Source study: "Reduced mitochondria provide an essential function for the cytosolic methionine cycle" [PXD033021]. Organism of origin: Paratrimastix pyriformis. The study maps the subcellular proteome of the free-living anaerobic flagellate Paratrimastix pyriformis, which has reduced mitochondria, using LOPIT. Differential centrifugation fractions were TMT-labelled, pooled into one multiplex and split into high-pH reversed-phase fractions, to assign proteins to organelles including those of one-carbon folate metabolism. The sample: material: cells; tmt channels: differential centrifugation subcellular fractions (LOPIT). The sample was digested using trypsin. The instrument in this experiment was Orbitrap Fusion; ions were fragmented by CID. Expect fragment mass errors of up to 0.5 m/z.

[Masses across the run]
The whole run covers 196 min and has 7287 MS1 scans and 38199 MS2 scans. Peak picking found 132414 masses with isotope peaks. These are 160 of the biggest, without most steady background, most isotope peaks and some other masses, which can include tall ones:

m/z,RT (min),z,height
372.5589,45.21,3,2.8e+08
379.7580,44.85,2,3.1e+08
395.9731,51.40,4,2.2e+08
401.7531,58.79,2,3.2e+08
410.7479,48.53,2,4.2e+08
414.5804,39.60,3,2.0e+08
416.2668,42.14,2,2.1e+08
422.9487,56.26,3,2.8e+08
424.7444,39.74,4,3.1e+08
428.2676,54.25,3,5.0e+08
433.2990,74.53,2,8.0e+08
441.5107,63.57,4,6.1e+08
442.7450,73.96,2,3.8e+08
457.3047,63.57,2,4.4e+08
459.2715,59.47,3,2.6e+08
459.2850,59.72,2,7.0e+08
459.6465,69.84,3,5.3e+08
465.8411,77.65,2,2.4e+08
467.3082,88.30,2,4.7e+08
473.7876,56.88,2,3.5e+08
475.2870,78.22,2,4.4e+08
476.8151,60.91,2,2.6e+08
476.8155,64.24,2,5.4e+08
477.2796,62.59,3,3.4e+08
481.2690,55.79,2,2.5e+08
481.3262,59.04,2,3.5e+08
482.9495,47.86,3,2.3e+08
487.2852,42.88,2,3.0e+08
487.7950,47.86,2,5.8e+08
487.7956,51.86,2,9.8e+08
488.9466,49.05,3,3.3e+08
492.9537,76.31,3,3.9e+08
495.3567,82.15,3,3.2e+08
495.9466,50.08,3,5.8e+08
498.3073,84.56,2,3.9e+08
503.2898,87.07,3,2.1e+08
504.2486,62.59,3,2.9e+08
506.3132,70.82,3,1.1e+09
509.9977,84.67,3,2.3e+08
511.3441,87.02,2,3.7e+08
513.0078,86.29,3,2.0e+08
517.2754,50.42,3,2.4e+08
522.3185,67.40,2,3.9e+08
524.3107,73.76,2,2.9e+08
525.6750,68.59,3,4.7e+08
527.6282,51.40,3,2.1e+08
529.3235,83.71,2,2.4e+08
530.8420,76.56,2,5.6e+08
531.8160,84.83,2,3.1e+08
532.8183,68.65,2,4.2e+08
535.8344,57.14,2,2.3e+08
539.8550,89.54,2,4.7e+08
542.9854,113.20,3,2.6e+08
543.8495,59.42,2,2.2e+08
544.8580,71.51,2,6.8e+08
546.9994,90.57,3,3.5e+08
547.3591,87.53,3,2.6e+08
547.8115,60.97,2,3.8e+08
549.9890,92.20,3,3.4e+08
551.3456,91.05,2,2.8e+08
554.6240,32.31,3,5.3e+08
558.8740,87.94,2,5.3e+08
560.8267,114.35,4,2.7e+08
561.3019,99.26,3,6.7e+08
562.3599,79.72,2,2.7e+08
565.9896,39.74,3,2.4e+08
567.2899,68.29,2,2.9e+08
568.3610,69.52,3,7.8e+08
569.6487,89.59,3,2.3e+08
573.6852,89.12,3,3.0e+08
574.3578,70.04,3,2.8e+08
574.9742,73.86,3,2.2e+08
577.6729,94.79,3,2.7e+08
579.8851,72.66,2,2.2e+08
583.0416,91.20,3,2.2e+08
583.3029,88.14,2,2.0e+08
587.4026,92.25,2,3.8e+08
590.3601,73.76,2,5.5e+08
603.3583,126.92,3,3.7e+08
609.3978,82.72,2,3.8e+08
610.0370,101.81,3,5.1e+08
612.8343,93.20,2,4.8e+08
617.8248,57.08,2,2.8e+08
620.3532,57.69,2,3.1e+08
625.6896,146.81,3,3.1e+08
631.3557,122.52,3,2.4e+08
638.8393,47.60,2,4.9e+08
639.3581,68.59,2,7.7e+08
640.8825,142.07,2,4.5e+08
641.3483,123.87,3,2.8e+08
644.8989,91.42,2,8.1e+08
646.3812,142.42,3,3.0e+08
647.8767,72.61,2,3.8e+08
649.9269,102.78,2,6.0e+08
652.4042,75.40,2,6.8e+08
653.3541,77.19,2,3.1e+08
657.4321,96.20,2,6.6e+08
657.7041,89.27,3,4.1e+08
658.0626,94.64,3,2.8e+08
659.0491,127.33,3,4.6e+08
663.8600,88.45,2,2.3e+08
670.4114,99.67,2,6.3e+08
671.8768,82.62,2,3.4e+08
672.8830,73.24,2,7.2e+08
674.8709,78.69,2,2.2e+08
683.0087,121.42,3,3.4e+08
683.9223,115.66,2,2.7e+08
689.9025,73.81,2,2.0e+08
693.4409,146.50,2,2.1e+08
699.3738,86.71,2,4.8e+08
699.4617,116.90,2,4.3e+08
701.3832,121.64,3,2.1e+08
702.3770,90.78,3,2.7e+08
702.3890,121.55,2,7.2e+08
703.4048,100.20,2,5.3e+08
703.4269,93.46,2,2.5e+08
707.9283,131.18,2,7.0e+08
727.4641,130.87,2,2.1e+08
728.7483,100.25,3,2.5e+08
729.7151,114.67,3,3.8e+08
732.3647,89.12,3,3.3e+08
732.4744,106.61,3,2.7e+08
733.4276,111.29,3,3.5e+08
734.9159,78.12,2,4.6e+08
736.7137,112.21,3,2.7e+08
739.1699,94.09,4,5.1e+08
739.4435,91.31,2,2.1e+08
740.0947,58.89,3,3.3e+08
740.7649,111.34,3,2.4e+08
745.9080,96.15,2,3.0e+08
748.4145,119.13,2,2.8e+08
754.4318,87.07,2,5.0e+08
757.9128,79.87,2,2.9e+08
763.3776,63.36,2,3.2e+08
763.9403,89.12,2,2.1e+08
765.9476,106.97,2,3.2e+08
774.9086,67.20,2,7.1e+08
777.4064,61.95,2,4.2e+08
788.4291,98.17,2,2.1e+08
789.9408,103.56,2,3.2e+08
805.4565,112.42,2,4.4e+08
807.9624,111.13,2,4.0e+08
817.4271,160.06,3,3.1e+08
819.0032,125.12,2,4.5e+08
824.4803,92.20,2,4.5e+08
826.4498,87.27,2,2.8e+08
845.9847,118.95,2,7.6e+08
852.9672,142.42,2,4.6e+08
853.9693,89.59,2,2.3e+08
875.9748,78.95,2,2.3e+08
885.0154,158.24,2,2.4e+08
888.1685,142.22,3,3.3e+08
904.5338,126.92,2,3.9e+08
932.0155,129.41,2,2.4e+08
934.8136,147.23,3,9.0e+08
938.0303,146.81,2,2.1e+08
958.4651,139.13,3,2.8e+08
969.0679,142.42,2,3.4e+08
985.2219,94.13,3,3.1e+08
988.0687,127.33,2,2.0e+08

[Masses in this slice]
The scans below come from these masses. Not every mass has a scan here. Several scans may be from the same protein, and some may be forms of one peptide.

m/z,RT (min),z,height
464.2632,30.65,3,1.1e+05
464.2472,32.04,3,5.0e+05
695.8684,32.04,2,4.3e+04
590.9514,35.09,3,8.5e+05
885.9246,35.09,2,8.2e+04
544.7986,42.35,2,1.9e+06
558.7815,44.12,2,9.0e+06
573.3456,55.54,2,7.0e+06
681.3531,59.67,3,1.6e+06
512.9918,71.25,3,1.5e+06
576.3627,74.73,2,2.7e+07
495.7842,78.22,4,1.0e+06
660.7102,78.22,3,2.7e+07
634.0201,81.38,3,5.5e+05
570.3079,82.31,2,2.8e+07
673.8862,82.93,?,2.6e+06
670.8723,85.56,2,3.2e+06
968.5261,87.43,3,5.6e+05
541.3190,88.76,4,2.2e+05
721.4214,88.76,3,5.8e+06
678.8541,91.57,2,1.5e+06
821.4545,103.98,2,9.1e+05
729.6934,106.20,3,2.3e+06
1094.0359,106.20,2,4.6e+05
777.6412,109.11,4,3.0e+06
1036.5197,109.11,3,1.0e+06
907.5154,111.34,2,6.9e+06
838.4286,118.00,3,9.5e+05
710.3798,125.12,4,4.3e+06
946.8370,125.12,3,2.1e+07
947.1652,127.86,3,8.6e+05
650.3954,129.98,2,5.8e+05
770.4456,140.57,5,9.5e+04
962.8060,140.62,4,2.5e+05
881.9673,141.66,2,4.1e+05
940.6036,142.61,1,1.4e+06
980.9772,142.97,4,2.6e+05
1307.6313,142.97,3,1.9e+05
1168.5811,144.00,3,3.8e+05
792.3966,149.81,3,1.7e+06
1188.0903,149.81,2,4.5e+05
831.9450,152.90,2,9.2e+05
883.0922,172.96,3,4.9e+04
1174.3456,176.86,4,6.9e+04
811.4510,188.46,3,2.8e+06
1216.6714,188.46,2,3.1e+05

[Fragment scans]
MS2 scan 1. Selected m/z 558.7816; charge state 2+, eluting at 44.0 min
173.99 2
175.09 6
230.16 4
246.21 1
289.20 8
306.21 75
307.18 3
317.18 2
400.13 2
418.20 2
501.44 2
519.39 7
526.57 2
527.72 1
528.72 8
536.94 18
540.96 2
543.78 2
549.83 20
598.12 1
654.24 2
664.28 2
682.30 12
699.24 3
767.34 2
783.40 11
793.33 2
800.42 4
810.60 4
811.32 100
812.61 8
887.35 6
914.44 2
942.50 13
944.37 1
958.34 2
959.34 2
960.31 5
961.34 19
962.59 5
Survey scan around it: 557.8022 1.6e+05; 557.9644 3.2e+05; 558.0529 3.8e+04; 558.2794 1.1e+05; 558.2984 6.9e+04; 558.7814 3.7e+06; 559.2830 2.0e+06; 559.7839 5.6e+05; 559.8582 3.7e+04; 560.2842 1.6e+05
Rank 1: [TMT6plex]-STTYEMR, probability 99%
What each peak is: y_1 (175.09) | y_2 (306.21) | y_5 (699.24) | y_6 (800.42) | b_1 (317.18) | b_3 (519.39) | b_4 (682.30) | b_5 (811.32) | b_6 (942.50) | b_3-H2O (501.44) | b_4-H2O (664.28) | a_1 (289.20) | y_6-NH3 or a_5 (783.40) | p-H2O++ (549.83)

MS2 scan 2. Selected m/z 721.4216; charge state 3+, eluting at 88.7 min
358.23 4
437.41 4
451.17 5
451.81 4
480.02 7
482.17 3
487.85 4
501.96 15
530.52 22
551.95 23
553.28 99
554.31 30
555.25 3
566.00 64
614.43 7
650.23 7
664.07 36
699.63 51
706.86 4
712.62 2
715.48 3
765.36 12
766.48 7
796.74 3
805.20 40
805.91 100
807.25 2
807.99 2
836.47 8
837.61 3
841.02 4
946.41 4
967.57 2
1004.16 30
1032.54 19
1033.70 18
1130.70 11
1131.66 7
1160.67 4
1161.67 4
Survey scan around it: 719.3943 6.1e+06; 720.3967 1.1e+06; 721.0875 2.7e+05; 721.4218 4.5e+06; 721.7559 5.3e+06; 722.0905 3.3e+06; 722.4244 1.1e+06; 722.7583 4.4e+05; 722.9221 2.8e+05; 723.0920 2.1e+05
Rank 1: [TMT6plex]-K[TMT6plex]QWTGAPVAPDAPLPR, probability 99%
What each peak is: y_4 (482.17) | y_5 (553.28) | y_7 (765.36) | y_8 (836.47) | y_10 (1032.54) | y_12 (1160.67) | b_2 (715.48) | b_2++ (358.23) | b_3++ (451.17) | b_4++ (501.96) | b_5++ (530.52) | b_6 (1130.70) | b_6++ (566.00) | b_7++ (614.43) | b_8++ (664.07) | b_9++ (699.63) | b_11++ (805.91) | b_12++ (841.02) | y_6-H2O (650.23) | y_5 M+1 (554.31) | y_7 M+1 (766.48) | y_8 M+1 (837.61) | b_6 M+1 (1131.66)

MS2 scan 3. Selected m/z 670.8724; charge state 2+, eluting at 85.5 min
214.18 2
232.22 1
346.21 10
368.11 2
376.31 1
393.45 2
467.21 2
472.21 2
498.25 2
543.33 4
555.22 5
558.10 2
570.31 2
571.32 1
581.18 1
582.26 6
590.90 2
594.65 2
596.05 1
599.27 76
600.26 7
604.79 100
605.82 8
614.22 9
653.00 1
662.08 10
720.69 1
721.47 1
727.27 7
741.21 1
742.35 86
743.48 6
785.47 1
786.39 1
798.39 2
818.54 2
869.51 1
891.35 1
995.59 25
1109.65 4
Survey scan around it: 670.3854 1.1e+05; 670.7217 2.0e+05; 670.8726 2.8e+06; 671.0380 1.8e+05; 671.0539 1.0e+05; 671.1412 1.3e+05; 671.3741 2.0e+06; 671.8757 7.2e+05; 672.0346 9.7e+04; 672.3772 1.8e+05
Rank 1: [TMT6plex]-ELAAQPGVNVN, probability 99%
What each peak is: y_3 (346.21) | y_6 (599.27) | y_7 (727.27) | y_8 (798.39) | b_2 (472.21) | b_3 (543.33) | b_4 (614.22) | b_5 (742.35) | b_8 (995.59) | b_9 (1109.65) | y_6-NH3 (582.26) | p-H2O++ (662.08) | y_6 M+1 (600.26) | b_5 M+1 (743.48)

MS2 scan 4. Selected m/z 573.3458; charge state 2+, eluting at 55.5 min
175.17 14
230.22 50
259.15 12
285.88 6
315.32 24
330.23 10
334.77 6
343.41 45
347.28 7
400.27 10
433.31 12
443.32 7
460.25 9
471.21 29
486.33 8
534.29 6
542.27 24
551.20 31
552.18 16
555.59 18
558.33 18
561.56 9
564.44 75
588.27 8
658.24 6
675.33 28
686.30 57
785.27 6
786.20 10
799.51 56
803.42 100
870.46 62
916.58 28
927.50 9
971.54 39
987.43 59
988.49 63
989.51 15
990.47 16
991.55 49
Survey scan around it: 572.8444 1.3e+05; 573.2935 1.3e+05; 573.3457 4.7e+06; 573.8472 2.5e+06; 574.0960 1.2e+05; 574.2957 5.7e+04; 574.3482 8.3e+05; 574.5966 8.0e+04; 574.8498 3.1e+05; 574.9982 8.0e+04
Rank 1: [TMT6plex]-IQSQLATR, probability 99%
What each peak is: y_1 (175.17) | y_3 (347.28) | y_4 (460.25) | y_5 (588.27) | y_6 (675.33) | y_7 (803.42) | b_1 (343.41) | b_2 (471.21) | b_3 (558.33) | b_4 (686.30) | b_5 (799.51) | b_6 (870.46) | b_7 (971.54) | y_2-NH3 (259.15) | y_3-NH3 (330.23) | y_5-H2O++ (285.88) | y_6-NH3 (658.24) | y_7-H2O (785.27) | a_1 (315.32) | p-H2O++ (564.44)

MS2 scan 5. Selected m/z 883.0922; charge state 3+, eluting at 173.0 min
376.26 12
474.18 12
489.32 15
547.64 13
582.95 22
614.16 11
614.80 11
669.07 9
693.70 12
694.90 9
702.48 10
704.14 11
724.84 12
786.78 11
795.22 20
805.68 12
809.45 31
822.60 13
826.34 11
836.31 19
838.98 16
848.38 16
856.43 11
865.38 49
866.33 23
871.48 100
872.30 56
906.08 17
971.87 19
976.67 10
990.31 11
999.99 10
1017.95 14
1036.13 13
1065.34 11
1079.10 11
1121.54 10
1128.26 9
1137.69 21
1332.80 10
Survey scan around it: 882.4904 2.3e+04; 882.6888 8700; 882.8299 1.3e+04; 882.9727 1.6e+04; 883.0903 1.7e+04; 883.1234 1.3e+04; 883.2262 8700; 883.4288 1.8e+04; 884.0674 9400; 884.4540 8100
Rank 1: unassigned

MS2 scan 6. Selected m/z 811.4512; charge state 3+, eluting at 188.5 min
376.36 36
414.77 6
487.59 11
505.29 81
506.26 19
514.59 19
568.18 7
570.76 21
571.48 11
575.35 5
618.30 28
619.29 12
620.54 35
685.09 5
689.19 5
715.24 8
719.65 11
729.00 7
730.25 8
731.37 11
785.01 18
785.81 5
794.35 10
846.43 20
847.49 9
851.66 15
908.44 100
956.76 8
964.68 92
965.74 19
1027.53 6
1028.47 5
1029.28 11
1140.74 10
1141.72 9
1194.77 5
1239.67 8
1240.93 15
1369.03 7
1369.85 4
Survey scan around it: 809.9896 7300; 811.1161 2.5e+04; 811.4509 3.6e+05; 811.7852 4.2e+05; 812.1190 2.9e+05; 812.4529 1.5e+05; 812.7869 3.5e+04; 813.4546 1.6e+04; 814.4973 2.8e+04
Rank 1: [TMT6plex]-DDAALLQALVESMDLIEK[TMT6plex], probability 99%
What each peak is: y_1 (376.36) | y_2 (505.29) | y_3 (618.30) | y_4 (731.37) | y_5 (846.43) | b_5 (715.24) | b_8 (1027.53) | b_9 (1140.74) | b_9++ (570.76) | b_10 (1239.67) | b_10++ (620.54) | b_11++ (685.09) | b_14++ (851.66) | b_15++ (908.44) | b_16++ (964.68) | b_17++ (1029.28) | b_12-H2O++ (719.65) | b_13-H2O++ (785.01) | y_2 M+1 (506.26) | y_3 M+1 (619.29) | y_5 M+1 (847.49)

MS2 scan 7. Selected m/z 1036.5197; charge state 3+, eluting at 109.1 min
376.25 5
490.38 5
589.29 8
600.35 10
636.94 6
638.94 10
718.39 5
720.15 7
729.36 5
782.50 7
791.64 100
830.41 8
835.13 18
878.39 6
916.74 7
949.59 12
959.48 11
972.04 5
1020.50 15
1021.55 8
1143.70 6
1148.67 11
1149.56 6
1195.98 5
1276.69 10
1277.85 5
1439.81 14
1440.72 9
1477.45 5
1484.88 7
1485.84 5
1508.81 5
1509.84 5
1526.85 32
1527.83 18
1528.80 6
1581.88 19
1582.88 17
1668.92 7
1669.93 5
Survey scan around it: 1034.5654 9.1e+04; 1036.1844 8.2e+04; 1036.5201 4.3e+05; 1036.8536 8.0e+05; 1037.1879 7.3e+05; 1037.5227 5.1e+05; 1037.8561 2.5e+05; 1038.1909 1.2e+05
Rank 1: [TMT6plex]-FLVEC[Carbamidomethyl]AAQQYSPPDEAIETESHK[TMT6plex], probability 99%
What each peak is: y_1 (376.25) | y_3 (600.35) | y_4 (729.36) | y_5 (830.41) | y_6 (959.48) | y_8 (1143.70) | y_9++ (636.94) | y_11 (1484.88) | y_12 (1581.88) | y_12++ (791.64) | y_13 (1668.92) | y_13++ (835.13) | y_14++ (916.74) | y_19++ (1195.98) | b_2 (490.38) | b_3 (589.29) | b_4 (718.39) | b_5 (878.39) | b_6 (949.59) | b_7 (1020.50) | b_8 (1148.67) | b_9 (1276.69) | b_9++ (638.94) | b_10 (1439.81) | b_11 (1526.85) | y_12-H2O++ (782.50) | b_11-H2O (1508.81) | b_7 M+1 (1021.55) | b_8 M+1 (1149.56) | b_9 M+1 (1277.85) | b_10 M+1 (1440.72) | y_11 M+1 (1485.84) | b_11 M+1 (1527.83) | y_12 M+1 (1582.88) | y_13 M+1 (1669.93)

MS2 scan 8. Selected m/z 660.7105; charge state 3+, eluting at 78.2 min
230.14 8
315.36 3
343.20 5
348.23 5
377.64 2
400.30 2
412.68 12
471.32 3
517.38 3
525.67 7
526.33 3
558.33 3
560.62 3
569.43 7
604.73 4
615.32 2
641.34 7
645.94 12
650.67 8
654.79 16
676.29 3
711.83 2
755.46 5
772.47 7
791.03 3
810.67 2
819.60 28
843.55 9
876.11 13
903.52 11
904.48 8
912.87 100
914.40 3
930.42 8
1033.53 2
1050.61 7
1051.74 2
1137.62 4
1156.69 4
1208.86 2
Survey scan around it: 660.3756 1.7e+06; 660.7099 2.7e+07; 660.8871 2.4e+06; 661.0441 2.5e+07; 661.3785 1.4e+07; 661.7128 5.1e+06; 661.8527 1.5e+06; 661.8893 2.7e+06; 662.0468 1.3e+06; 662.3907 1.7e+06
Rank 1: [TMT6plex]-LGASTIASPEEYK[TMT6plex]R, probability 99%
What each peak is: y_3++ (348.23) | y_4++ (412.68) | y_6 (1050.61) | y_7 (1137.62) | y_7++ (569.43) | y_8++ (604.73) | y_10++ (711.83) | y_12++ (791.03) | y_13++ (819.60) | b_1 (343.20) | b_2 (400.30) | b_3 (471.32) | b_4 (558.33) | b_6 (772.47) | b_7 (843.55) | b_8 (930.42) | b_10 (1156.69) | b_13++ (903.52) | y_6-NH3 (1033.53) | b_5-H2O (641.34) | a_1 (315.36) | p-H2O+++ (654.79) | y_6 M+1 (1051.74)

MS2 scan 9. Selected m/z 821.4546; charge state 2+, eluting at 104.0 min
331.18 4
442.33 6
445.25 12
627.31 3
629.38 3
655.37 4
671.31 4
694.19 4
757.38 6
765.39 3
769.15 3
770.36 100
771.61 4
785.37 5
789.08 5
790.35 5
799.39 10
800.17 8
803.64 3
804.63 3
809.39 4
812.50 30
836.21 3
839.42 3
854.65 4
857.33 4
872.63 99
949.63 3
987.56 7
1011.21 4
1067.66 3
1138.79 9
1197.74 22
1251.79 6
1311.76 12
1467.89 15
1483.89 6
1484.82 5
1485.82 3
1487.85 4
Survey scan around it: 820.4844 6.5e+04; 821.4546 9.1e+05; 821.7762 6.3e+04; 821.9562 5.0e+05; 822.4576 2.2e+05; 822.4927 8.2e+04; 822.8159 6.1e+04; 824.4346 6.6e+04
Rank 1: [TMT6plex]-TNPLDSPLAITDR, probability 99%
What each peak is: y_7 (785.37) | y_8 (872.63) | y_9 (987.56) | y_11 (1197.74) | y_12 (1311.76) | b_1 (331.18) | b_2 (445.25) | b_4 (655.37) | b_5 (770.36) | b_6 (857.33) | b_8 (1067.66) | b_9 (1138.79) | b_10 (1251.79) | b_12 (1467.89) | y_6-NH3 (671.31) | y_8-H2O (854.65) | b_6-H2O (839.42) | a_4 (627.31) | p-H2O++ (812.50)

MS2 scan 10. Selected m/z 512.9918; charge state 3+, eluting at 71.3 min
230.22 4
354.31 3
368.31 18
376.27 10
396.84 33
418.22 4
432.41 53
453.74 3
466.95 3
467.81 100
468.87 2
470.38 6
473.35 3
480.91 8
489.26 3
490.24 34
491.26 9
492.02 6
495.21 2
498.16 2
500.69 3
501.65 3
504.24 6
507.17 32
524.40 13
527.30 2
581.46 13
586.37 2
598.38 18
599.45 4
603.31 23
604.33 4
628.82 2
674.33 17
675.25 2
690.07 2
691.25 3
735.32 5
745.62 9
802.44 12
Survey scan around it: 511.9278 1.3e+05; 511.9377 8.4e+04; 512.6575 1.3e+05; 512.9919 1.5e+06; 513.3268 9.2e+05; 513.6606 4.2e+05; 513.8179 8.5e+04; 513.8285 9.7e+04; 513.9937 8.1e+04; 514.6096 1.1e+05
Rank 1: [TMT6plex]-ALLAHGAALNK[TMT6plex], probability 99%
What each peak is: y_1 (376.27) | y_2 (490.24) | y_3 (603.31) | y_4 (674.33) | y_6 (802.44) | y_7++ (470.38) | b_3 (527.30) | b_4 (598.38) | b_5 (735.32) | b_5++ (368.31) | b_6++ (396.84) | b_7++ (432.41) | b_8++ (467.81) | b_9++ (524.40) | b_10++ (581.46) | y_3-NH3 (586.37) | p-H2O+++ (507.17) | y_2 M+1 (491.26) | b_4 M+1 (599.45) | y_3 M+1 (604.33) | y_4 M+1 (675.25)

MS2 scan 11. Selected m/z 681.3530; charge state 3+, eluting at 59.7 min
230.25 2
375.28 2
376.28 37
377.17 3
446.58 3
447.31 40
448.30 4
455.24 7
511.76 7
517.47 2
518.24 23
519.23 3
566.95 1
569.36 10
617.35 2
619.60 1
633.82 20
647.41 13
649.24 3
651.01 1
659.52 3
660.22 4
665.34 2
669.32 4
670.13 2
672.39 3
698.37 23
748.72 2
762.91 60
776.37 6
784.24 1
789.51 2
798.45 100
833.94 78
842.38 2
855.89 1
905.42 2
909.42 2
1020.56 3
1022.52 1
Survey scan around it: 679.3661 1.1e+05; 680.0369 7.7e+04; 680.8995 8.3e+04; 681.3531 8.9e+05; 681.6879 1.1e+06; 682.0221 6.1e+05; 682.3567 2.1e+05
Rank 1: [TMT6plex]-HAAAAEELDEEEAAK[TMT6plex], probability 99%
What each peak is: y_1 (376.28) | y_2 (447.31) | y_3 (518.24) | y_4 (647.41) | y_5 (776.37) | y_6 (905.42) | y_7 (1020.56) | b_7 (909.42) | b_7++ (455.24) | b_8 (1022.52) | b_8++ (511.76) | b_9++ (569.36) | b_10++ (633.82) | b_11++ (698.37) | b_12++ (762.91) | b_13++ (798.45) | b_14++ (833.94) | b_13-H2O++ (789.51) | y_1 M+1 (377.17) | y_2 M+1 (448.30) | y_3 M+1 (519.23)

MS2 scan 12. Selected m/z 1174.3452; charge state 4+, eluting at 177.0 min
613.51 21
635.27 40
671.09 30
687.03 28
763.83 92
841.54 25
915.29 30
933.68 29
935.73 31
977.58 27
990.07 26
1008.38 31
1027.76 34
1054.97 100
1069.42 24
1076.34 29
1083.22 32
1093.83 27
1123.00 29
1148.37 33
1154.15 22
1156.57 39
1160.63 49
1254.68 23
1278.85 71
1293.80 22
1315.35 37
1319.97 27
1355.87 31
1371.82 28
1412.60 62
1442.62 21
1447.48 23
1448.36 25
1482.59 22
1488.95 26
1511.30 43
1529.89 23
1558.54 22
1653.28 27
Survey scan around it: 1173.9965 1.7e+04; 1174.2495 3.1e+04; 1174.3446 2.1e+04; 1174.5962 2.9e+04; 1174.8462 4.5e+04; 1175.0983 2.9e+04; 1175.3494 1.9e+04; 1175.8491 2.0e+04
Rank 1: [TMT6plex]-LQEQLQEQQQQQQQLGMDIQQIQETAYQFAVQPLSYR picked at isotope +1, probability 60%
What each peak is: y_5 (635.27) | y_8 (933.68) | y_11 (1371.82) | y_12 (1442.62) | y_22++ (1293.80) | b_5 (841.54) | b_22++ (1447.48) | b_23++ (1511.30) | b_26-H2O++ (1653.28)

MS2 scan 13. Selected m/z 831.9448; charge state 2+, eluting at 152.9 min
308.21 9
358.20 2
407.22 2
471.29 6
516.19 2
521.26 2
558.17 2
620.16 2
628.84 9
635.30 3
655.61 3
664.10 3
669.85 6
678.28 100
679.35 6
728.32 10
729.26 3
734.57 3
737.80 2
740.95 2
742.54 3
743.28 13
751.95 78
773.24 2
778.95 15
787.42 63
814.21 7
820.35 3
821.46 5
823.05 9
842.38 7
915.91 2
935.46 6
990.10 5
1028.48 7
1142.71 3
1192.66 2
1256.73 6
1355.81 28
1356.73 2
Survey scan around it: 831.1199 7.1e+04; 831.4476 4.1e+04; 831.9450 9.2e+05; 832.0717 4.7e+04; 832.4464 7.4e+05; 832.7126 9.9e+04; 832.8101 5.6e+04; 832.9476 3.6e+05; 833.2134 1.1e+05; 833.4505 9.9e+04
Rank 1: [TMT6plex]-QLSGLNWNNVFAA, probability 99%
What each peak is: y_3 (308.21) | y_4 (407.22) | y_5 (521.26) | y_6 (635.30) | y_7 (821.46) | y_8 (935.46) | y_11 (1192.66) | b_1 (358.20) | b_2 (471.29) | b_5 (728.32) | b_6 (842.38) | b_7 (1028.48) | b_8 (1142.71) | b_9 (1256.73) | b_10 (1355.81) | p-H2O++ (823.05) | b_5 M+1 (729.26) | b_10 M+1 (1356.73)

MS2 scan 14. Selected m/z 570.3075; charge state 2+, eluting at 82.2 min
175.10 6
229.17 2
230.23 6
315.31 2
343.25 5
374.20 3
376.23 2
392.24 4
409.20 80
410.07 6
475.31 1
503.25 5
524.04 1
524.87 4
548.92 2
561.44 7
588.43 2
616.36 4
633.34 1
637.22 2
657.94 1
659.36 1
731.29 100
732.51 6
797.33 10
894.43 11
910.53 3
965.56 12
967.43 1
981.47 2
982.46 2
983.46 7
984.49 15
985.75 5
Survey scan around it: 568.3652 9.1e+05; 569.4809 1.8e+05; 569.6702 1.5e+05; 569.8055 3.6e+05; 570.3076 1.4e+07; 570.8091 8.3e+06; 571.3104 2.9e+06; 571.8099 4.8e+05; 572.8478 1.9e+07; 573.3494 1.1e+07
Rank 1: [TMT6plex]-LC[Carbamidomethyl]LDYAR, probability 99%
What each peak is: y_1 (175.10) | y_3 (409.20) | y_5 (637.22) | y_6 (797.33) | b_1 (343.25) | b_2 (503.25) | b_3 (616.36) | b_4 (731.29) | b_5 (894.43) | b_6 (965.56) | y_2-NH3 (229.17) | y_3-NH3 (392.24) | a_1 (315.31) | a_2 (475.31) | a_3 (588.43) | p-H2O++ (561.44) | y_3 M+1 (410.07)

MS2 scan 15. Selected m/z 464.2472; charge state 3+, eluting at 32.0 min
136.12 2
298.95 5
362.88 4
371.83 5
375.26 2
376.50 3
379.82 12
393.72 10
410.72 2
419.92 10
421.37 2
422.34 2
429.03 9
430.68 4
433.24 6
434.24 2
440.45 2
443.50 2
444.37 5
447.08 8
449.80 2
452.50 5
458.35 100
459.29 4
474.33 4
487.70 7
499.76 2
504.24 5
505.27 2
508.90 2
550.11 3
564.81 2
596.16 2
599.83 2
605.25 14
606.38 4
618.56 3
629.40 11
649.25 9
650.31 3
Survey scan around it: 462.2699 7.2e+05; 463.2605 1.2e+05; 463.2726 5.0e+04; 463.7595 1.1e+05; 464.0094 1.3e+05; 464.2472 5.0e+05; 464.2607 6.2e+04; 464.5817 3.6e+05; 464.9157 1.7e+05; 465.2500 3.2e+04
Rank 1: [TMT6plex]-AQYGHTETVR, probability 95%
What each peak is: y_3 (375.26) | y_4 (504.24) | y_5 (605.25) | y_6++ (371.83) | b_2 (429.03) | b_4 (649.25) | b_5++ (393.72) | b_6++ (444.37) | p-H2O+++ (458.35) | y_4 M+1 (505.27) | y_5 M+1 (606.38) | b_4 M+1 (650.31)

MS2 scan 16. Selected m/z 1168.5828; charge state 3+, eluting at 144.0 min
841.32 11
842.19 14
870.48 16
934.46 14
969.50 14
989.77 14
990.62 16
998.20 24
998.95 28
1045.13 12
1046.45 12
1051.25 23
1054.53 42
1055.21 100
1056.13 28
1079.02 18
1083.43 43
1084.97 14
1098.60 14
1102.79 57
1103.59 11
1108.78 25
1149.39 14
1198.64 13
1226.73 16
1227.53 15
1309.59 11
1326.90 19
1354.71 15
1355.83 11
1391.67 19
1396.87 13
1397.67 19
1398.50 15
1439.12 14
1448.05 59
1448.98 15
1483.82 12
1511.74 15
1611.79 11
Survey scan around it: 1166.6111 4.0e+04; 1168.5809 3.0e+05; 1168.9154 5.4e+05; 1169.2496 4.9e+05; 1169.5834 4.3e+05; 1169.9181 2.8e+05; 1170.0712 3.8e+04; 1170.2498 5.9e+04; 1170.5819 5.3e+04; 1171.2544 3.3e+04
Rank 1: [TMT6plex]-LQEQLQEQQQQQQQLGMDIQQIQETAY, probability 60%
What each peak is: y_12 (1396.87) | b_5 (841.32) | b_6 (969.50) | b_7 (1098.60) | b_8 (1226.73) | b_9 (1354.71) | b_13++ (934.46) | b_14++ (998.20) | b_15++ (1054.53) | b_16++ (1083.43) | b_20++ (1326.90) | b_23++ (1511.74) | a_8 (1198.64) | b_8 M+1 (1227.53) | b_9 M+1 (1355.83)

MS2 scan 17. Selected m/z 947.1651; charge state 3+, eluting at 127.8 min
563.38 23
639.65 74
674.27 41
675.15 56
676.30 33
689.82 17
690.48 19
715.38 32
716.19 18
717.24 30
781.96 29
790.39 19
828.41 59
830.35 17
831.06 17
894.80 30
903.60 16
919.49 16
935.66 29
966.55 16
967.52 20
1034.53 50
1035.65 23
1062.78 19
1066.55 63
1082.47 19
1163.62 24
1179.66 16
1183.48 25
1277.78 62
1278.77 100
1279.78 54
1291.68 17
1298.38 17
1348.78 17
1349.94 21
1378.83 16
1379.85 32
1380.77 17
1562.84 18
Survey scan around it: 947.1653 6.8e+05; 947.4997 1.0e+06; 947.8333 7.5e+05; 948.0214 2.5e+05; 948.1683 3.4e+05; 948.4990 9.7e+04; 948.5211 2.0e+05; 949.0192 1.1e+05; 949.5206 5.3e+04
Rank 1: [TMT6plex]-FSVLNEDQ[Deamidated]QGLTPVDHLLQTQAR, probability 85% or [TMT6plex]-FSVLNEDQQ[Deamidated]GLTPVDHLLQTQAR, probability 15%
These differ only in where the modification sits.
What each peak is under the best match: y_8 (966.55) | y_11 (1277.78) | y_11++ (639.65) | y_12 (1378.83) | y_12++ (689.82) | y_16++ (903.60) | y_19++ (1082.47) | b_3 (563.38) | b_5 (790.39) | b_6 (919.49) | b_7 (1034.53) | b_8 (1163.62) | b_9 (1291.68) | b_10 (1348.78) | b_12 (1562.84) | b_12++ (781.96) | b_17++ (1062.78) | b_19++ (1183.48) | y_21-H2O++ (1179.66) | b_7 M+1 (1035.65)

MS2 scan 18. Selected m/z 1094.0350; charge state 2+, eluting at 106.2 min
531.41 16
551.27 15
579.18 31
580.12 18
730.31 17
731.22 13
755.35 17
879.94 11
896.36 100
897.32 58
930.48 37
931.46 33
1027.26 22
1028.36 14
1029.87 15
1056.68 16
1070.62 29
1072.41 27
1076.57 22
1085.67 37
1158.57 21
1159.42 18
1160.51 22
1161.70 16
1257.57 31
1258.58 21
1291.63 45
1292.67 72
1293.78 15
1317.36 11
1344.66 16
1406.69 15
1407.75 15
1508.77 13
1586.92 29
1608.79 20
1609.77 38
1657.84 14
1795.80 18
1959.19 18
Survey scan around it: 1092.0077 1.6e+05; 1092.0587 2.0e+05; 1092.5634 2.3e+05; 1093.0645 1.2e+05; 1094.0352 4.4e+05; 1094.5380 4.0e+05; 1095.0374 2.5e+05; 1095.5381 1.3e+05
Rank 1: [TMT6plex]-YGETTDMMVSLQAPSTAR, probability 99%
What each peak is: y_5 (531.41) | y_7 (730.31) | y_9 (930.48) | y_11 (1160.51) | y_12 (1291.63) | y_13 (1406.69) | y_15 (1608.79) | b_3 (579.18) | b_6 (896.36) | b_8 (1158.57) | b_9 (1257.57) | b_10 (1344.66) | a_3 (551.27) | b_6 M+1 (897.32) | b_8 M+1 (1159.42) | y_11 M+1 (1161.70) | b_9 M+1 (1258.58) | y_13 M+1 (1407.75)

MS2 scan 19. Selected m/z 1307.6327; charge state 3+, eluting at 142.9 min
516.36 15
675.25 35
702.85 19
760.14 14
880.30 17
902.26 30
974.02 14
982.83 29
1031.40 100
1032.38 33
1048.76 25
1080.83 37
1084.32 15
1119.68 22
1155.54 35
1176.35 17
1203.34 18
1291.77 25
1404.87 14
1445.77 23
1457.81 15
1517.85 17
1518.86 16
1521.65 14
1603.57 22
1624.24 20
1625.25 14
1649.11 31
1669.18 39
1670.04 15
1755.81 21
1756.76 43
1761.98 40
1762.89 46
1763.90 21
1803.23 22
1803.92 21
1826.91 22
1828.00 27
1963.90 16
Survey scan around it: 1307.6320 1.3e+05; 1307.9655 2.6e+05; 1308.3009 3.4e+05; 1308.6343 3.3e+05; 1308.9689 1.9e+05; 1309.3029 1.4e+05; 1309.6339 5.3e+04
Rank 1: [TMT6plex]-ENSDLNEPYLLMLPVHAANSEQAFQYMGPDAAR, probability 99%
What each peak is: y_8 (880.30) | y_10 (1155.54) | y_16 (1755.81) | y_17 (1826.91) | y_18 (1963.90) | y_18++ (982.83) | y_20++ (1080.83) | y_26++ (1445.77) | y_29++ (1624.24) | b_4 (675.25) | b_6 (902.26) | b_7 (1031.40) | b_7++ (516.36) | b_9 (1291.77) | b_10 (1404.87) | b_10++ (702.85) | b_11 (1517.85) | b_12 (1649.11) | b_13 (1761.98) | b_19++ (1176.35) | b_25++ (1521.65) | b_30++ (1803.23) | b_7 M+1 (1032.38) | b_11 M+1 (1518.86) | b_13 M+1 (1762.89) | y_17 M+1 (1828.00)

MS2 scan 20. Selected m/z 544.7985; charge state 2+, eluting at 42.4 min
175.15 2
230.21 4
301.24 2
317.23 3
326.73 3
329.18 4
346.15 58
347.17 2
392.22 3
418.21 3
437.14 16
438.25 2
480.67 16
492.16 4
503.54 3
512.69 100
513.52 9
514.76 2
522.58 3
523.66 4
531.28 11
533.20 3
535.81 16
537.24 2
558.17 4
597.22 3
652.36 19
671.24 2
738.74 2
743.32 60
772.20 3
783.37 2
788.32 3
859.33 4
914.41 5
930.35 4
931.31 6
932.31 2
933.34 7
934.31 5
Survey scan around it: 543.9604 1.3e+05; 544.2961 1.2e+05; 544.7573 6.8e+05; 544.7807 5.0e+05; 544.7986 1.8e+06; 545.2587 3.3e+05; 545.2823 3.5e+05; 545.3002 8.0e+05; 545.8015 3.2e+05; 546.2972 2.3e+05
Rank 1: [TMT6plex]-STLPDGGGR, probability 99%
What each peak is: y_1 (175.15) | y_4 (346.15) | y_6 (558.17) | y_7 (671.24) | b_1 (317.23) | b_2 (418.21) | b_3 (531.28) | b_5 (743.32) | b_8 (914.41) | y_4-NH3 (329.18) | p-H2O++ (535.81)

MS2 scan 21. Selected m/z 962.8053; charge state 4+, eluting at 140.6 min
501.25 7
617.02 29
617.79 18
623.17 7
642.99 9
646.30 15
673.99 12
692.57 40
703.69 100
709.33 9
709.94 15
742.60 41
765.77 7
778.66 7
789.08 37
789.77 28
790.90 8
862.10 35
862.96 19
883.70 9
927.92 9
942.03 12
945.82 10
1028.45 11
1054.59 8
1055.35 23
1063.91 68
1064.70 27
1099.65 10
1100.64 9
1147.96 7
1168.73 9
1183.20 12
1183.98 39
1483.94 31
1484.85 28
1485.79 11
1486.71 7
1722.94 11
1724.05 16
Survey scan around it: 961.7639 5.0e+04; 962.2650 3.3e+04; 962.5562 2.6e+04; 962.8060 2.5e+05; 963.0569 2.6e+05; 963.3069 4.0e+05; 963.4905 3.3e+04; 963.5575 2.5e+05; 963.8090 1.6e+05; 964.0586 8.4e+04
Rank 1: [TMT6plex]-K[TMT6plex]LTTVPSVVPIATTSTAPAAPGETPLGIC[Carbamidomethyl]LVATR, probability 90%
What each peak is: y_10 (1099.65) | y_14 (1483.94) | y_14++ (742.60) | y_17 (1722.94) | y_17++ (862.10) | b_5++ (501.25) | b_8++ (642.99) | b_9++ (692.57) | b_13++ (883.70) | b_16++ (1028.45) | b_17++ (1063.91) | b_19++ (1147.96) | b_20++ (1183.20) | b_7-NH3 (1168.73) | b_17-H2O++ (1054.59) | y_10 M+1 (1100.64) | y_14 M+1 (1484.85)

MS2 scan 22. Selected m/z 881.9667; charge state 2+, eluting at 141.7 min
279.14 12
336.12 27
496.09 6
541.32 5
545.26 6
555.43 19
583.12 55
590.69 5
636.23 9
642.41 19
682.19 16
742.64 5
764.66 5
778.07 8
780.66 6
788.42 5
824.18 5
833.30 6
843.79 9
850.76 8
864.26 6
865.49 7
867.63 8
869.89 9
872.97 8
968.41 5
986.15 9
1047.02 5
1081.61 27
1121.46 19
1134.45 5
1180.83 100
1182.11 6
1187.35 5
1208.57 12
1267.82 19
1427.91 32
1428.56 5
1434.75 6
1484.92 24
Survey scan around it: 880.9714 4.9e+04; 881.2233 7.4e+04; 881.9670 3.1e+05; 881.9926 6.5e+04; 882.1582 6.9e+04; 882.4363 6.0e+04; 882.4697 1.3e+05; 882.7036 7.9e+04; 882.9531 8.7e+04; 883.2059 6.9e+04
Rank 1: [TMT6plex]-VILSPQDVVSC[Carbamidomethyl]GPY, probability 99%
What each peak is: y_2 (279.14) | y_3 (336.12) | y_4 (496.09) | y_5 (583.12) | y_6 (682.19) | y_10 (1121.46) | y_11 (1208.57) | y_13 (1434.75) | b_3 (555.43) | b_4 (642.41) | b_6 (867.63) | b_8 (1081.61) | b_9 (1180.83) | b_10 (1267.82) | b_11 (1427.91) | b_12 (1484.92) | b_6-NH3 (850.76) | p-H2O++ (872.97)

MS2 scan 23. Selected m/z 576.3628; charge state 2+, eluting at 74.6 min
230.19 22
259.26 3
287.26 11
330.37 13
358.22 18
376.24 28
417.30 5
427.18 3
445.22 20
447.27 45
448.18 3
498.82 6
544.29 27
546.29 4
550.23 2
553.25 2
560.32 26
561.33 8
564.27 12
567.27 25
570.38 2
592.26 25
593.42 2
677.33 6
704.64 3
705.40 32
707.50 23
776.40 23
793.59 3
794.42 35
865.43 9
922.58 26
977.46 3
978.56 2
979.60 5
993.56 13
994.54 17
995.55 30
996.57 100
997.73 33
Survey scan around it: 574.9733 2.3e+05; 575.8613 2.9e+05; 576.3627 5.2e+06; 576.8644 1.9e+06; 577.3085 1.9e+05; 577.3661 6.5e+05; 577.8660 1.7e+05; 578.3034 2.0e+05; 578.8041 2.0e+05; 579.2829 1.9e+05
Rank 1: [TMT6plex]-GASFIAK[TMT6plex], probability 99%
What each peak is: y_1 (376.24) | y_2 (447.27) | y_3 (560.32) | y_4 (707.50) | y_5 (794.42) | y_6 (865.43) | b_1 (287.26) | b_2 (358.22) | b_3 (445.22) | b_4 (592.26) | b_5 (705.40) | b_6 (776.40) | b_3-H2O (427.18) | a_1 (259.26) | a_3 (417.30) | a_4 (564.27) | a_5 (677.33) | p-H2O++ (567.27) | y_2 M+1 (448.18) | y_3 M+1 (561.33) | b_4 M+1 (593.42)

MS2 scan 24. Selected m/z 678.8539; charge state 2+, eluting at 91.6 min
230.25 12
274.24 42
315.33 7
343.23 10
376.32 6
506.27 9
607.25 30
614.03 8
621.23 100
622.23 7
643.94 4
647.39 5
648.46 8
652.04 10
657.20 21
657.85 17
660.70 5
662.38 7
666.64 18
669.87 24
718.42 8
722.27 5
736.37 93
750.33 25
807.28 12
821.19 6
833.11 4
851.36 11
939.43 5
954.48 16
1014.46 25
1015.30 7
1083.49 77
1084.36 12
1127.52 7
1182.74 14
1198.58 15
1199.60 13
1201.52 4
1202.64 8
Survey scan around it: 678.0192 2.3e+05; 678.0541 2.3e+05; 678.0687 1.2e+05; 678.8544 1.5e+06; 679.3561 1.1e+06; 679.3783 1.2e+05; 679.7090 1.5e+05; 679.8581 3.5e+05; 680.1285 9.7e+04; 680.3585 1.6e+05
Rank 1: [TMT6plex]-IYDEGFEVR, probability 99%
What each peak is: y_2 (274.24) | y_5 (607.25) | y_6 (736.37) | y_7 (851.36) | y_8 (1014.46) | b_1 (343.23) | b_2 (506.27) | b_3 (621.23) | b_4 (750.33) | b_5 (807.28) | b_6 (954.48) | b_7 (1083.49) | y_6-H2O (718.42) | a_1 (315.33) | a_4 (722.27) | p-H2O++ (669.87) | b_3 M+1 (622.23) | y_8 M+1 (1015.30) | b_7 M+1 (1084.36)

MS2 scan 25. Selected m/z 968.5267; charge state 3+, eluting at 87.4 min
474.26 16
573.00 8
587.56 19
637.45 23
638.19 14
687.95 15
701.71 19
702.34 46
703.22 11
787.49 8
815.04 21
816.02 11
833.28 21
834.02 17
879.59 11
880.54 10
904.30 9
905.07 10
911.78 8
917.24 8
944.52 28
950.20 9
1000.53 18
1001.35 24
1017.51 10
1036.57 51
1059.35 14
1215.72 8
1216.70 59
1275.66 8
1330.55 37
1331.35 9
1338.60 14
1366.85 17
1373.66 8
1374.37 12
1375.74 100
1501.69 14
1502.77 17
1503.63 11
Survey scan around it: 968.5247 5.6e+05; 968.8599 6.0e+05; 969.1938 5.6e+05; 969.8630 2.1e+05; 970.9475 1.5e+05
Rank 1: [TMT6plex]-K[TMT6plex]AEK[TMT6plex]EEPEEELAPFDVEAR, probability 99%
What each peak is: y_4 (474.26) | y_7 (833.28) | y_8 (904.30) | y_9 (1017.51) | y_11 (1275.66) | y_11++ (638.19) | y_13 (1501.69) | y_16++ (1059.35) | b_1 (587.56) | b_3 (787.49) | b_4++ (573.00) | b_5++ (637.45) | b_8++ (815.04) | b_9++ (879.59) | b_10++ (944.52) | b_12++ (1036.57) | b_15++ (1215.72) | b_6++ or y_12++ (702.34) | b_11++ or y_9-NH3 (1000.53)

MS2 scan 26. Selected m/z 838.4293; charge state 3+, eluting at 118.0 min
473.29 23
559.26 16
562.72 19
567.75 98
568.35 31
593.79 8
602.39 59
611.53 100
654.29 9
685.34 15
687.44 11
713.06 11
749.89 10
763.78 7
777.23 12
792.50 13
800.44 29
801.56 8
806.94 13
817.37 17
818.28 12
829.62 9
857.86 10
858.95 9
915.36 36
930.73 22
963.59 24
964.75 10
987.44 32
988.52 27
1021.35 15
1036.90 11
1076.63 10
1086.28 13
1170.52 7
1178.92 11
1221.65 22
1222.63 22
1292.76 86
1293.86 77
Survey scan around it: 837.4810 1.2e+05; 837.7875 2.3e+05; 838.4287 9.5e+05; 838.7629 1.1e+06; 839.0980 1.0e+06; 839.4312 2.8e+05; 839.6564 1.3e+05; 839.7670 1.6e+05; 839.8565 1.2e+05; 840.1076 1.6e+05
Rank 1: [TMT6plex]-ITDQIYLTDPHGLYMQYGR, probability 99%
What each peak is: y_5 (654.29) | y_6 (817.37) | y_8 (987.44) | y_9++ (562.72) | y_10 (1221.65) | y_10++ (611.53) | y_14++ (857.86) | y_18++ (1086.28) | b_3 (559.26) | b_4 (687.44) | b_5 (800.44) | b_6 (963.59) | b_7 (1076.63) | b_9 (1292.76) | b_11++ (763.78) | b_12++ (792.50) | b_14++ (930.73) | b_18++ (1170.52) | b_5 M+1 (801.56) | b_6 M+1 (964.75) | y_10 M+1 (1222.63) | b_9 M+1 (1293.86)

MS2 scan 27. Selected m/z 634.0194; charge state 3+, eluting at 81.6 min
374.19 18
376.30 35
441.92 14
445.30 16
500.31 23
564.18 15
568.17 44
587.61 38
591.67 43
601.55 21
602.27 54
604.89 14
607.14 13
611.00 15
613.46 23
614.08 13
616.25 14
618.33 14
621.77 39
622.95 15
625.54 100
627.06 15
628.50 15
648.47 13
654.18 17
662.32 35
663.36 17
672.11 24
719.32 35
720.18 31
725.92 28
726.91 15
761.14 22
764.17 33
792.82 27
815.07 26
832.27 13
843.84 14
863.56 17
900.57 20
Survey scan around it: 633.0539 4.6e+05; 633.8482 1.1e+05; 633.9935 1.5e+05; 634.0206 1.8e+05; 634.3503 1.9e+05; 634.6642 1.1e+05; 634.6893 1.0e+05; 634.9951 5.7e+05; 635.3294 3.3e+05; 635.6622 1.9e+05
Rank 1: [TMT6plex]-AVGEQSVVQQSLAQAR, probability 60%
What each peak is: y_3 (374.19) | y_4 (445.30) | b_7 (900.57) | b_8++ (500.31) | b_11++ (672.11) | b_13++ (764.17) | b_15++ (863.56)

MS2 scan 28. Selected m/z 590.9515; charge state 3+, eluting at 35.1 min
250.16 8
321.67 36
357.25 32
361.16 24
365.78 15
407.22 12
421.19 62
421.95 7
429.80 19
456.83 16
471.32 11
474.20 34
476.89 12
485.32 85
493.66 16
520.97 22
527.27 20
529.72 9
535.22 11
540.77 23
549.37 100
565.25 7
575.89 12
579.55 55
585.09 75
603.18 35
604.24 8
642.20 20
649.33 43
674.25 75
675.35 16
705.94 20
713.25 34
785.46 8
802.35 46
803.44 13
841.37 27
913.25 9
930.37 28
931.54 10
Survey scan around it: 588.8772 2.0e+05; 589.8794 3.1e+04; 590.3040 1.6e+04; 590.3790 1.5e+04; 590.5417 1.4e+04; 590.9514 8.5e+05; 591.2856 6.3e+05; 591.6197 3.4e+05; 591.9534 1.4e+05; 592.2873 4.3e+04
Rank 1: [TMT6plex]-C[Carbamidomethyl]HDAQQQAELGER, probability 99%
What each peak is: y_3 (361.16) | y_4 (474.20) | y_5 (603.18) | y_6 (674.25) | y_7 (802.35) | y_8 (930.37) | y_9++ (529.72) | y_10++ (565.25) | b_2 (527.27) | b_3 (642.20) | b_3++ (321.67) | b_4 (713.25) | b_4++ (357.25) | b_5 (841.37) | b_5++ (421.19) | b_6++ (485.32) | b_7++ (549.37) | b_9++ (649.33) | b_10++ (705.94) | y_7-NH3 (785.46) | y_8-H2O++ (456.83) | b_8-H2O++ (575.89) | y_5 M+1 (604.24) | y_6 M+1 (675.35) | y_7 M+1 (803.44) | y_8 M+1 (931.54)

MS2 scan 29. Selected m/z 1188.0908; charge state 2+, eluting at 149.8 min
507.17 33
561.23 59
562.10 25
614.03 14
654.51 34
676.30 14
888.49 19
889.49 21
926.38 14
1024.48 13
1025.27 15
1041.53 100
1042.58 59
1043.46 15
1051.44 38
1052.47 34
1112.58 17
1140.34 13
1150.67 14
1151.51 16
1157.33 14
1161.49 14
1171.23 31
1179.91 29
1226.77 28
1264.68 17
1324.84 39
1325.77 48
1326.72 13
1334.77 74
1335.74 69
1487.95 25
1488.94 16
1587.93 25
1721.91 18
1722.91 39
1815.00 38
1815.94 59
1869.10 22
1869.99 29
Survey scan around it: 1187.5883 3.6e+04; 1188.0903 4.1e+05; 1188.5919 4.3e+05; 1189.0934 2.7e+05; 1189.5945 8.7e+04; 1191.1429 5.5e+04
Rank 1: [TMT6plex]-NYFGNTDALVYVIDAADER, probability 99%
What each peak is: y_5 (561.23) | y_6 (676.30) | y_8 (888.49) | y_9 (1051.44) | y_10 (1150.67) | y_12 (1334.77) | y_16 (1721.91) | y_17 (1869.10) | b_2 (507.17) | b_3 (654.51) | b_6 (926.38) | b_7 (1041.53) | b_8 (1112.58) | b_10 (1324.84) | b_11 (1487.95) | b_14 (1815.00) | b_7-NH3 (1024.48) | y_5 M+1 (562.10) | b_7 M+1 (1042.58) | y_12 M+1 (1335.74) | b_11 M+1 (1488.94) | y_17 M+1 (1869.99)

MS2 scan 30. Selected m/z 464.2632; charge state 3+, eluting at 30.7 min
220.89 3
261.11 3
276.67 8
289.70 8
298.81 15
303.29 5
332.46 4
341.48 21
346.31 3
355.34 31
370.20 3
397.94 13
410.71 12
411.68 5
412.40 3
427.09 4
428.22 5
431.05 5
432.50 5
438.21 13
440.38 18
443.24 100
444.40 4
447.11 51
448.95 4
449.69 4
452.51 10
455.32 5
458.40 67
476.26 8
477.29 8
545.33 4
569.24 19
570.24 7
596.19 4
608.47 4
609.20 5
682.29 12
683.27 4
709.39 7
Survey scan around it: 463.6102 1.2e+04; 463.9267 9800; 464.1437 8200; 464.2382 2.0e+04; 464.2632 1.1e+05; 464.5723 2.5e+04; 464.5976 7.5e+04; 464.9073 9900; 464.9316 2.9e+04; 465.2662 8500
Rank 1: [TMT6plex]-AHTGLIEHQR, probability 99%
What each peak is: y_2 (303.29) | y_3 (440.38) | y_4 (569.24) | y_5 (682.29) | y_5++ (341.48) | b_2 (438.21) | b_4++ (298.81) | b_5 (709.39) | b_5++ (355.34) | b_7++ (476.26) | p-H2O+++ (458.40) | y_4 M+1 (570.24) | y_5 M+1 (683.27)

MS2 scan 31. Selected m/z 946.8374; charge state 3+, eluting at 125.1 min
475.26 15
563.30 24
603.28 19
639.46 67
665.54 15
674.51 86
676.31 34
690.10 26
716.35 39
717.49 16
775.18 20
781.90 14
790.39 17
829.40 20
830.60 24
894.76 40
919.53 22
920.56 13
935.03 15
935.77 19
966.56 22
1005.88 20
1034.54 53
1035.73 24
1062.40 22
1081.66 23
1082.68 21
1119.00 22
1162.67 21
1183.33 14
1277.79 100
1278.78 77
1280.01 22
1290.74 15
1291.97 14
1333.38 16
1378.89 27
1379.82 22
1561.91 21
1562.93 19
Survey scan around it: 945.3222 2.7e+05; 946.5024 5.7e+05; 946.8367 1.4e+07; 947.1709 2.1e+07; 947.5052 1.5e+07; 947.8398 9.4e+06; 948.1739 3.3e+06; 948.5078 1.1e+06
Relative to scan 17, this peptide measures about 0.98 Da lighter. Shared peaks include that scan's b_7, b_12++, b_17++, y_8, y_11, y_11++, y_12 and y_12++.
Rank 1: [TMT6plex]-FSVLNEDQQGLTPVDHLLQTQAR, probability 99%
What each peak is: y_4 (475.26) | y_5 (603.28) | y_6 (716.35) | y_7 (829.40) | y_8 (966.56) | y_9 (1081.66) | y_11 (1277.79) | y_11++ (639.46) | y_12 (1378.89) | y_12++ (690.10) | y_14++ (775.18) | b_3 (563.30) | b_4 (676.31) | b_5 (790.39) | b_6 (919.53) | b_7 (1034.54) | b_9 (1290.74) | b_10++ (674.51) | b_12 (1561.91) | b_12++ (781.90) | b_16++ (1005.88) | b_17++ (1062.40) | b_18++ (1119.00) | b_8 or y_10-H2O (1162.67) | y_6 M+1 (717.49) | b_6 M+1 (920.56) | b_7 M+1 (1035.73) | y_11 M+1 (1278.78) | y_12 M+1 (1379.82) | b_12 M+1 (1562.93)

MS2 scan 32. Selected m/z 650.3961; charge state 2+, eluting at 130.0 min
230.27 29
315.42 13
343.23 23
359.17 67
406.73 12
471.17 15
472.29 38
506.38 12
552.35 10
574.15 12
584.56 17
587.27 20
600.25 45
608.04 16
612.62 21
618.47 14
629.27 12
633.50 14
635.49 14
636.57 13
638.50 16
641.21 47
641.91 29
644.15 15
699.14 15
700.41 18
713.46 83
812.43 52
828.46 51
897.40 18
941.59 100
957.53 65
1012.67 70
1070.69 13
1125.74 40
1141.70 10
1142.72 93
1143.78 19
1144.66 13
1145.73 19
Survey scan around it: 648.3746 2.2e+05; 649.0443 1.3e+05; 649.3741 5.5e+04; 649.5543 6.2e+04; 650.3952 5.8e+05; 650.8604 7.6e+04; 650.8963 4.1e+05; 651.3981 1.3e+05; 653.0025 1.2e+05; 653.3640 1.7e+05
Rank 1: [TMT6plex]-LEQLVEALR, probability 99%
What each peak is: y_3 (359.17) | y_5 (587.27) | y_6 (700.41) | y_7 (828.46) | y_8 (957.53) | b_1 (343.23) | b_2 (472.29) | b_3 (600.25) | b_4 (713.46) | b_5 (812.43) | b_6 (941.59) | b_7 (1012.67) | b_8 (1125.74) | p-H2O++ (641.21)

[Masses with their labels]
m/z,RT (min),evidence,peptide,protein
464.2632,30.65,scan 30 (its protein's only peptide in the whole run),[TMT6plex]-AHTGLIEHQR,Nucleoprotein TPR (A0ABQ8UKC9) (rests on one peptide)
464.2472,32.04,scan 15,[TMT6plex]-AQYGHTETVR,Ankyrin repeat protein (A0ABQ8U654)
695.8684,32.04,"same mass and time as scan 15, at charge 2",[TMT6plex]-AQYGHTETVR,Ankyrin repeat protein (A0ABQ8U654)
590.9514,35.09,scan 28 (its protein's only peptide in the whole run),[TMT6plex]-C[Carbamidomethyl]HDAQQQAELGER,Transcription elongation factor 1 homolog (A0ABQ8UNZ5) (rests on one peptide)
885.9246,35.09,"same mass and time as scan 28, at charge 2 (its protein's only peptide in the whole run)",[TMT6plex]-C[Carbamidomethyl]HDAQQQAELGER,Transcription elongation factor 1 homolog (A0ABQ8UNZ5) (rests on one peptide)
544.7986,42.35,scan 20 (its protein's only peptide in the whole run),[TMT6plex]-STLPDGGGR,B12 binding domain protein (A0ABQ8UFC7) (rests on one peptide)
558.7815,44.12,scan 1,[TMT6plex]-STTYEMR,Ankyrin repeat protein (A0ABQ8U654)
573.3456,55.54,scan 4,[TMT6plex]-IQSQLATR,Dipeptidyl peptidase 1 (A0ABQ8UM83)
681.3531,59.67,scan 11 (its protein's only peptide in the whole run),[TMT6plex]-HAAAAEELDEEEAAK[TMT6plex],Transcriptional repressor TCF25 (A0ABQ8UMW5) (rests on one peptide)
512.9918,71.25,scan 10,[TMT6plex]-ALLAHGAALNK[TMT6plex],Ankyrin repeat protein (A0ABQ8U654)
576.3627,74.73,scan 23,[TMT6plex]-GASFIAK[TMT6plex],Ankyrin repeat protein (A0ABQ8U654)
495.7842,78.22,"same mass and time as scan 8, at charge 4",[TMT6plex]-LGASTIASPEEYK[TMT6plex]R,Ankyrin repeat protein (A0ABQ8U654)
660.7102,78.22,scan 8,[TMT6plex]-LGASTIASPEEYK[TMT6plex]R,Ankyrin repeat protein (A0ABQ8U654)
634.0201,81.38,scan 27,[TMT6plex]-AVGEQSVVQQSLAQAR (uncertain),"WW domain-containing protein (A0ABQ8U8R0), if the peptide is right"
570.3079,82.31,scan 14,[TMT6plex]-LC[Carbamidomethyl]LDYAR,Ankyrin repeat protein (A0ABQ8U654)
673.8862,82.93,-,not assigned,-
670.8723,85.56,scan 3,[TMT6plex]-ELAAQPGVNVN,Ankyrin repeat protein (A0ABQ8U654)
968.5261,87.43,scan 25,[TMT6plex]-K[TMT6plex]AEK[TMT6plex]EEPEEELAPFDVEAR,Ankyrin repeat protein (A0ABQ8U654)
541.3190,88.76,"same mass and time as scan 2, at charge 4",[TMT6plex]-K[TMT6plex]QWTGAPVAPDAPLPR,Ankyrin repeat protein (A0ABQ8U654)
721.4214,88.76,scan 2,[TMT6plex]-K[TMT6plex]QWTGAPVAPDAPLPR,Ankyrin repeat protein (A0ABQ8U654)
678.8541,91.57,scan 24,[TMT6plex]-IYDEGFEVR,Dipeptidyl peptidase 1 (A0ABQ8UM83)
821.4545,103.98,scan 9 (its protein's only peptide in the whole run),[TMT6plex]-TNPLDSPLAITDR,Phosphatidylinositol N-acetylglucosaminyltransferase subunit P (A0ABQ8UVL8) (rests on one peptide)
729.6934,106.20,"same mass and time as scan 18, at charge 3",[TMT6plex]-YGETTDMMVSLQAPSTAR,Dipeptidyl peptidase 1 (A0ABQ8UM83)
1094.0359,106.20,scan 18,[TMT6plex]-YGETTDMMVSLQAPSTAR,Dipeptidyl peptidase 1 (A0ABQ8UM83)
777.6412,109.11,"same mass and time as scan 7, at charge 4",[TMT6plex]-FLVEC[Carbamidomethyl]AAQQYSPPDEAIETESHK[TMT6plex],Ankyrin repeat protein (A0ABQ8U654)
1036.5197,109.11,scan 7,[TMT6plex]-FLVEC[Carbamidomethyl]AAQQYSPPDEAIETESHK[TMT6plex],Ankyrin repeat protein (A0ABQ8U654)
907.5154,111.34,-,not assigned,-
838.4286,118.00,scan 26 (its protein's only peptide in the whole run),[TMT6plex]-ITDQIYLTDPHGLYMQYGR,Uncharacterized protein (A0ABQ8U0H6) (rests on one peptide)
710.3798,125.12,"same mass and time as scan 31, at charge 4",[TMT6plex]-FSVLNEDQQGLTPVDHLLQTQAR,Ankyrin repeat protein (A0ABQ8U654)
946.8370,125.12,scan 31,[TMT6plex]-FSVLNEDQQGLTPVDHLLQTQAR,Ankyrin repeat protein (A0ABQ8U654)
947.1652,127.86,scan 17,[TMT6plex]-FSVLNEDQ[Deamidated]QGLTPVDHLLQTQAR (site uncertain),Ankyrin repeat protein (A0ABQ8U654)
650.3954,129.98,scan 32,[TMT6plex]-LEQLVEALR,WW domain-containing protein (A0ABQ8U8R0)
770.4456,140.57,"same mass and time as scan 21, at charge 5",[TMT6plex]-K[TMT6plex]LTTVPSVVPIATTSTAPAAPGETPLGIC[Carbamidomethyl]LVATR,Ankyrin repeat protein (A0ABQ8U654)
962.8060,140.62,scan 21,[TMT6plex]-K[TMT6plex]LTTVPSVVPIATTSTAPAAPGETPLGIC[Carbamidomethyl]LVATR,Ankyrin repeat protein (A0ABQ8U654)
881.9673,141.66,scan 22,[TMT6plex]-VILSPQDVVSC[Carbamidomethyl]GPY,Dipeptidyl peptidase 1 (A0ABQ8UM83)
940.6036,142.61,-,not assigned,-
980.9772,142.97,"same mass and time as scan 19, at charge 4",[TMT6plex]-ENSDLNEPYLLMLPVHAANSEQAFQYMGPDAAR,Ankyrin repeat protein (A0ABQ8U654)
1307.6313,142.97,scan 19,[TMT6plex]-ENSDLNEPYLLMLPVHAANSEQAFQYMGPDAAR,Ankyrin repeat protein (A0ABQ8U654)
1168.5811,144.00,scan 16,[TMT6plex]-LQEQLQEQQQQQQQLGMDIQQIQETAY (uncertain),"Ankyrin repeat protein (A0ABQ8U654), if the peptide is right"
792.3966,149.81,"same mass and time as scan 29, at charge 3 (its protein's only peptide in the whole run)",[TMT6plex]-NYFGNTDALVYVIDAADER,ADP-ribosylation factor 1 (A0ABQ8UV91) (rests on one peptide)
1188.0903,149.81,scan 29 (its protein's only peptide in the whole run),[TMT6plex]-NYFGNTDALVYVIDAADER,ADP-ribosylation factor 1 (A0ABQ8UV91) (rests on one peptide)
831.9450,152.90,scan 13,[TMT6plex]-QLSGLNWNNVFAA,Ankyrin repeat protein (A0ABQ8U654)
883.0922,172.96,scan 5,not assigned,-
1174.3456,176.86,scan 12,[TMT6plex]-LQEQLQEQQQQQQQLGMDIQQIQETAYQFAVQPLSYR picked at isotope +1 (uncertain),"Ankyrin repeat protein (A0ABQ8U654), if the peptide is right"
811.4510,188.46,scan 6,[TMT6plex]-DDAALLQALVESMDLIEK[TMT6plex],Ankyrin repeat protein (A0ABQ8U654)
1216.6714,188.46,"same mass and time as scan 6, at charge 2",[TMT6plex]-DDAALLQALVESMDLIEK[TMT6plex],Ankyrin repeat protein (A0ABQ8U654)

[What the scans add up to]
- Scans 1, 2, 3, 6, 7, 8, 10, 13, 14, 15, 17, 19, 21, 23, 25 and 31: 15 peptides of Ankyrin repeat protein (PAPYR_10338, A0ABQ8U654). These scans cover residues 41-73, 88-101, 110-122, 260-266, 530-540, 553-562, 709-727, 981-991, 1041-1056, 1253-1286, 1308-1330, 1410-1427, 1671-1693, 1821-1827 and 2098-2104 of its 2194 residues. Scans 12 and 16 may belong here too.
- Scans 4, 18, 22 and 24: 4 peptides of Dipeptidyl peptidase 1 (PAPYR_3693, A0ABQ8UM83). These scans cover residues 52-69, 85-93 and 288-309 of its 641 residues.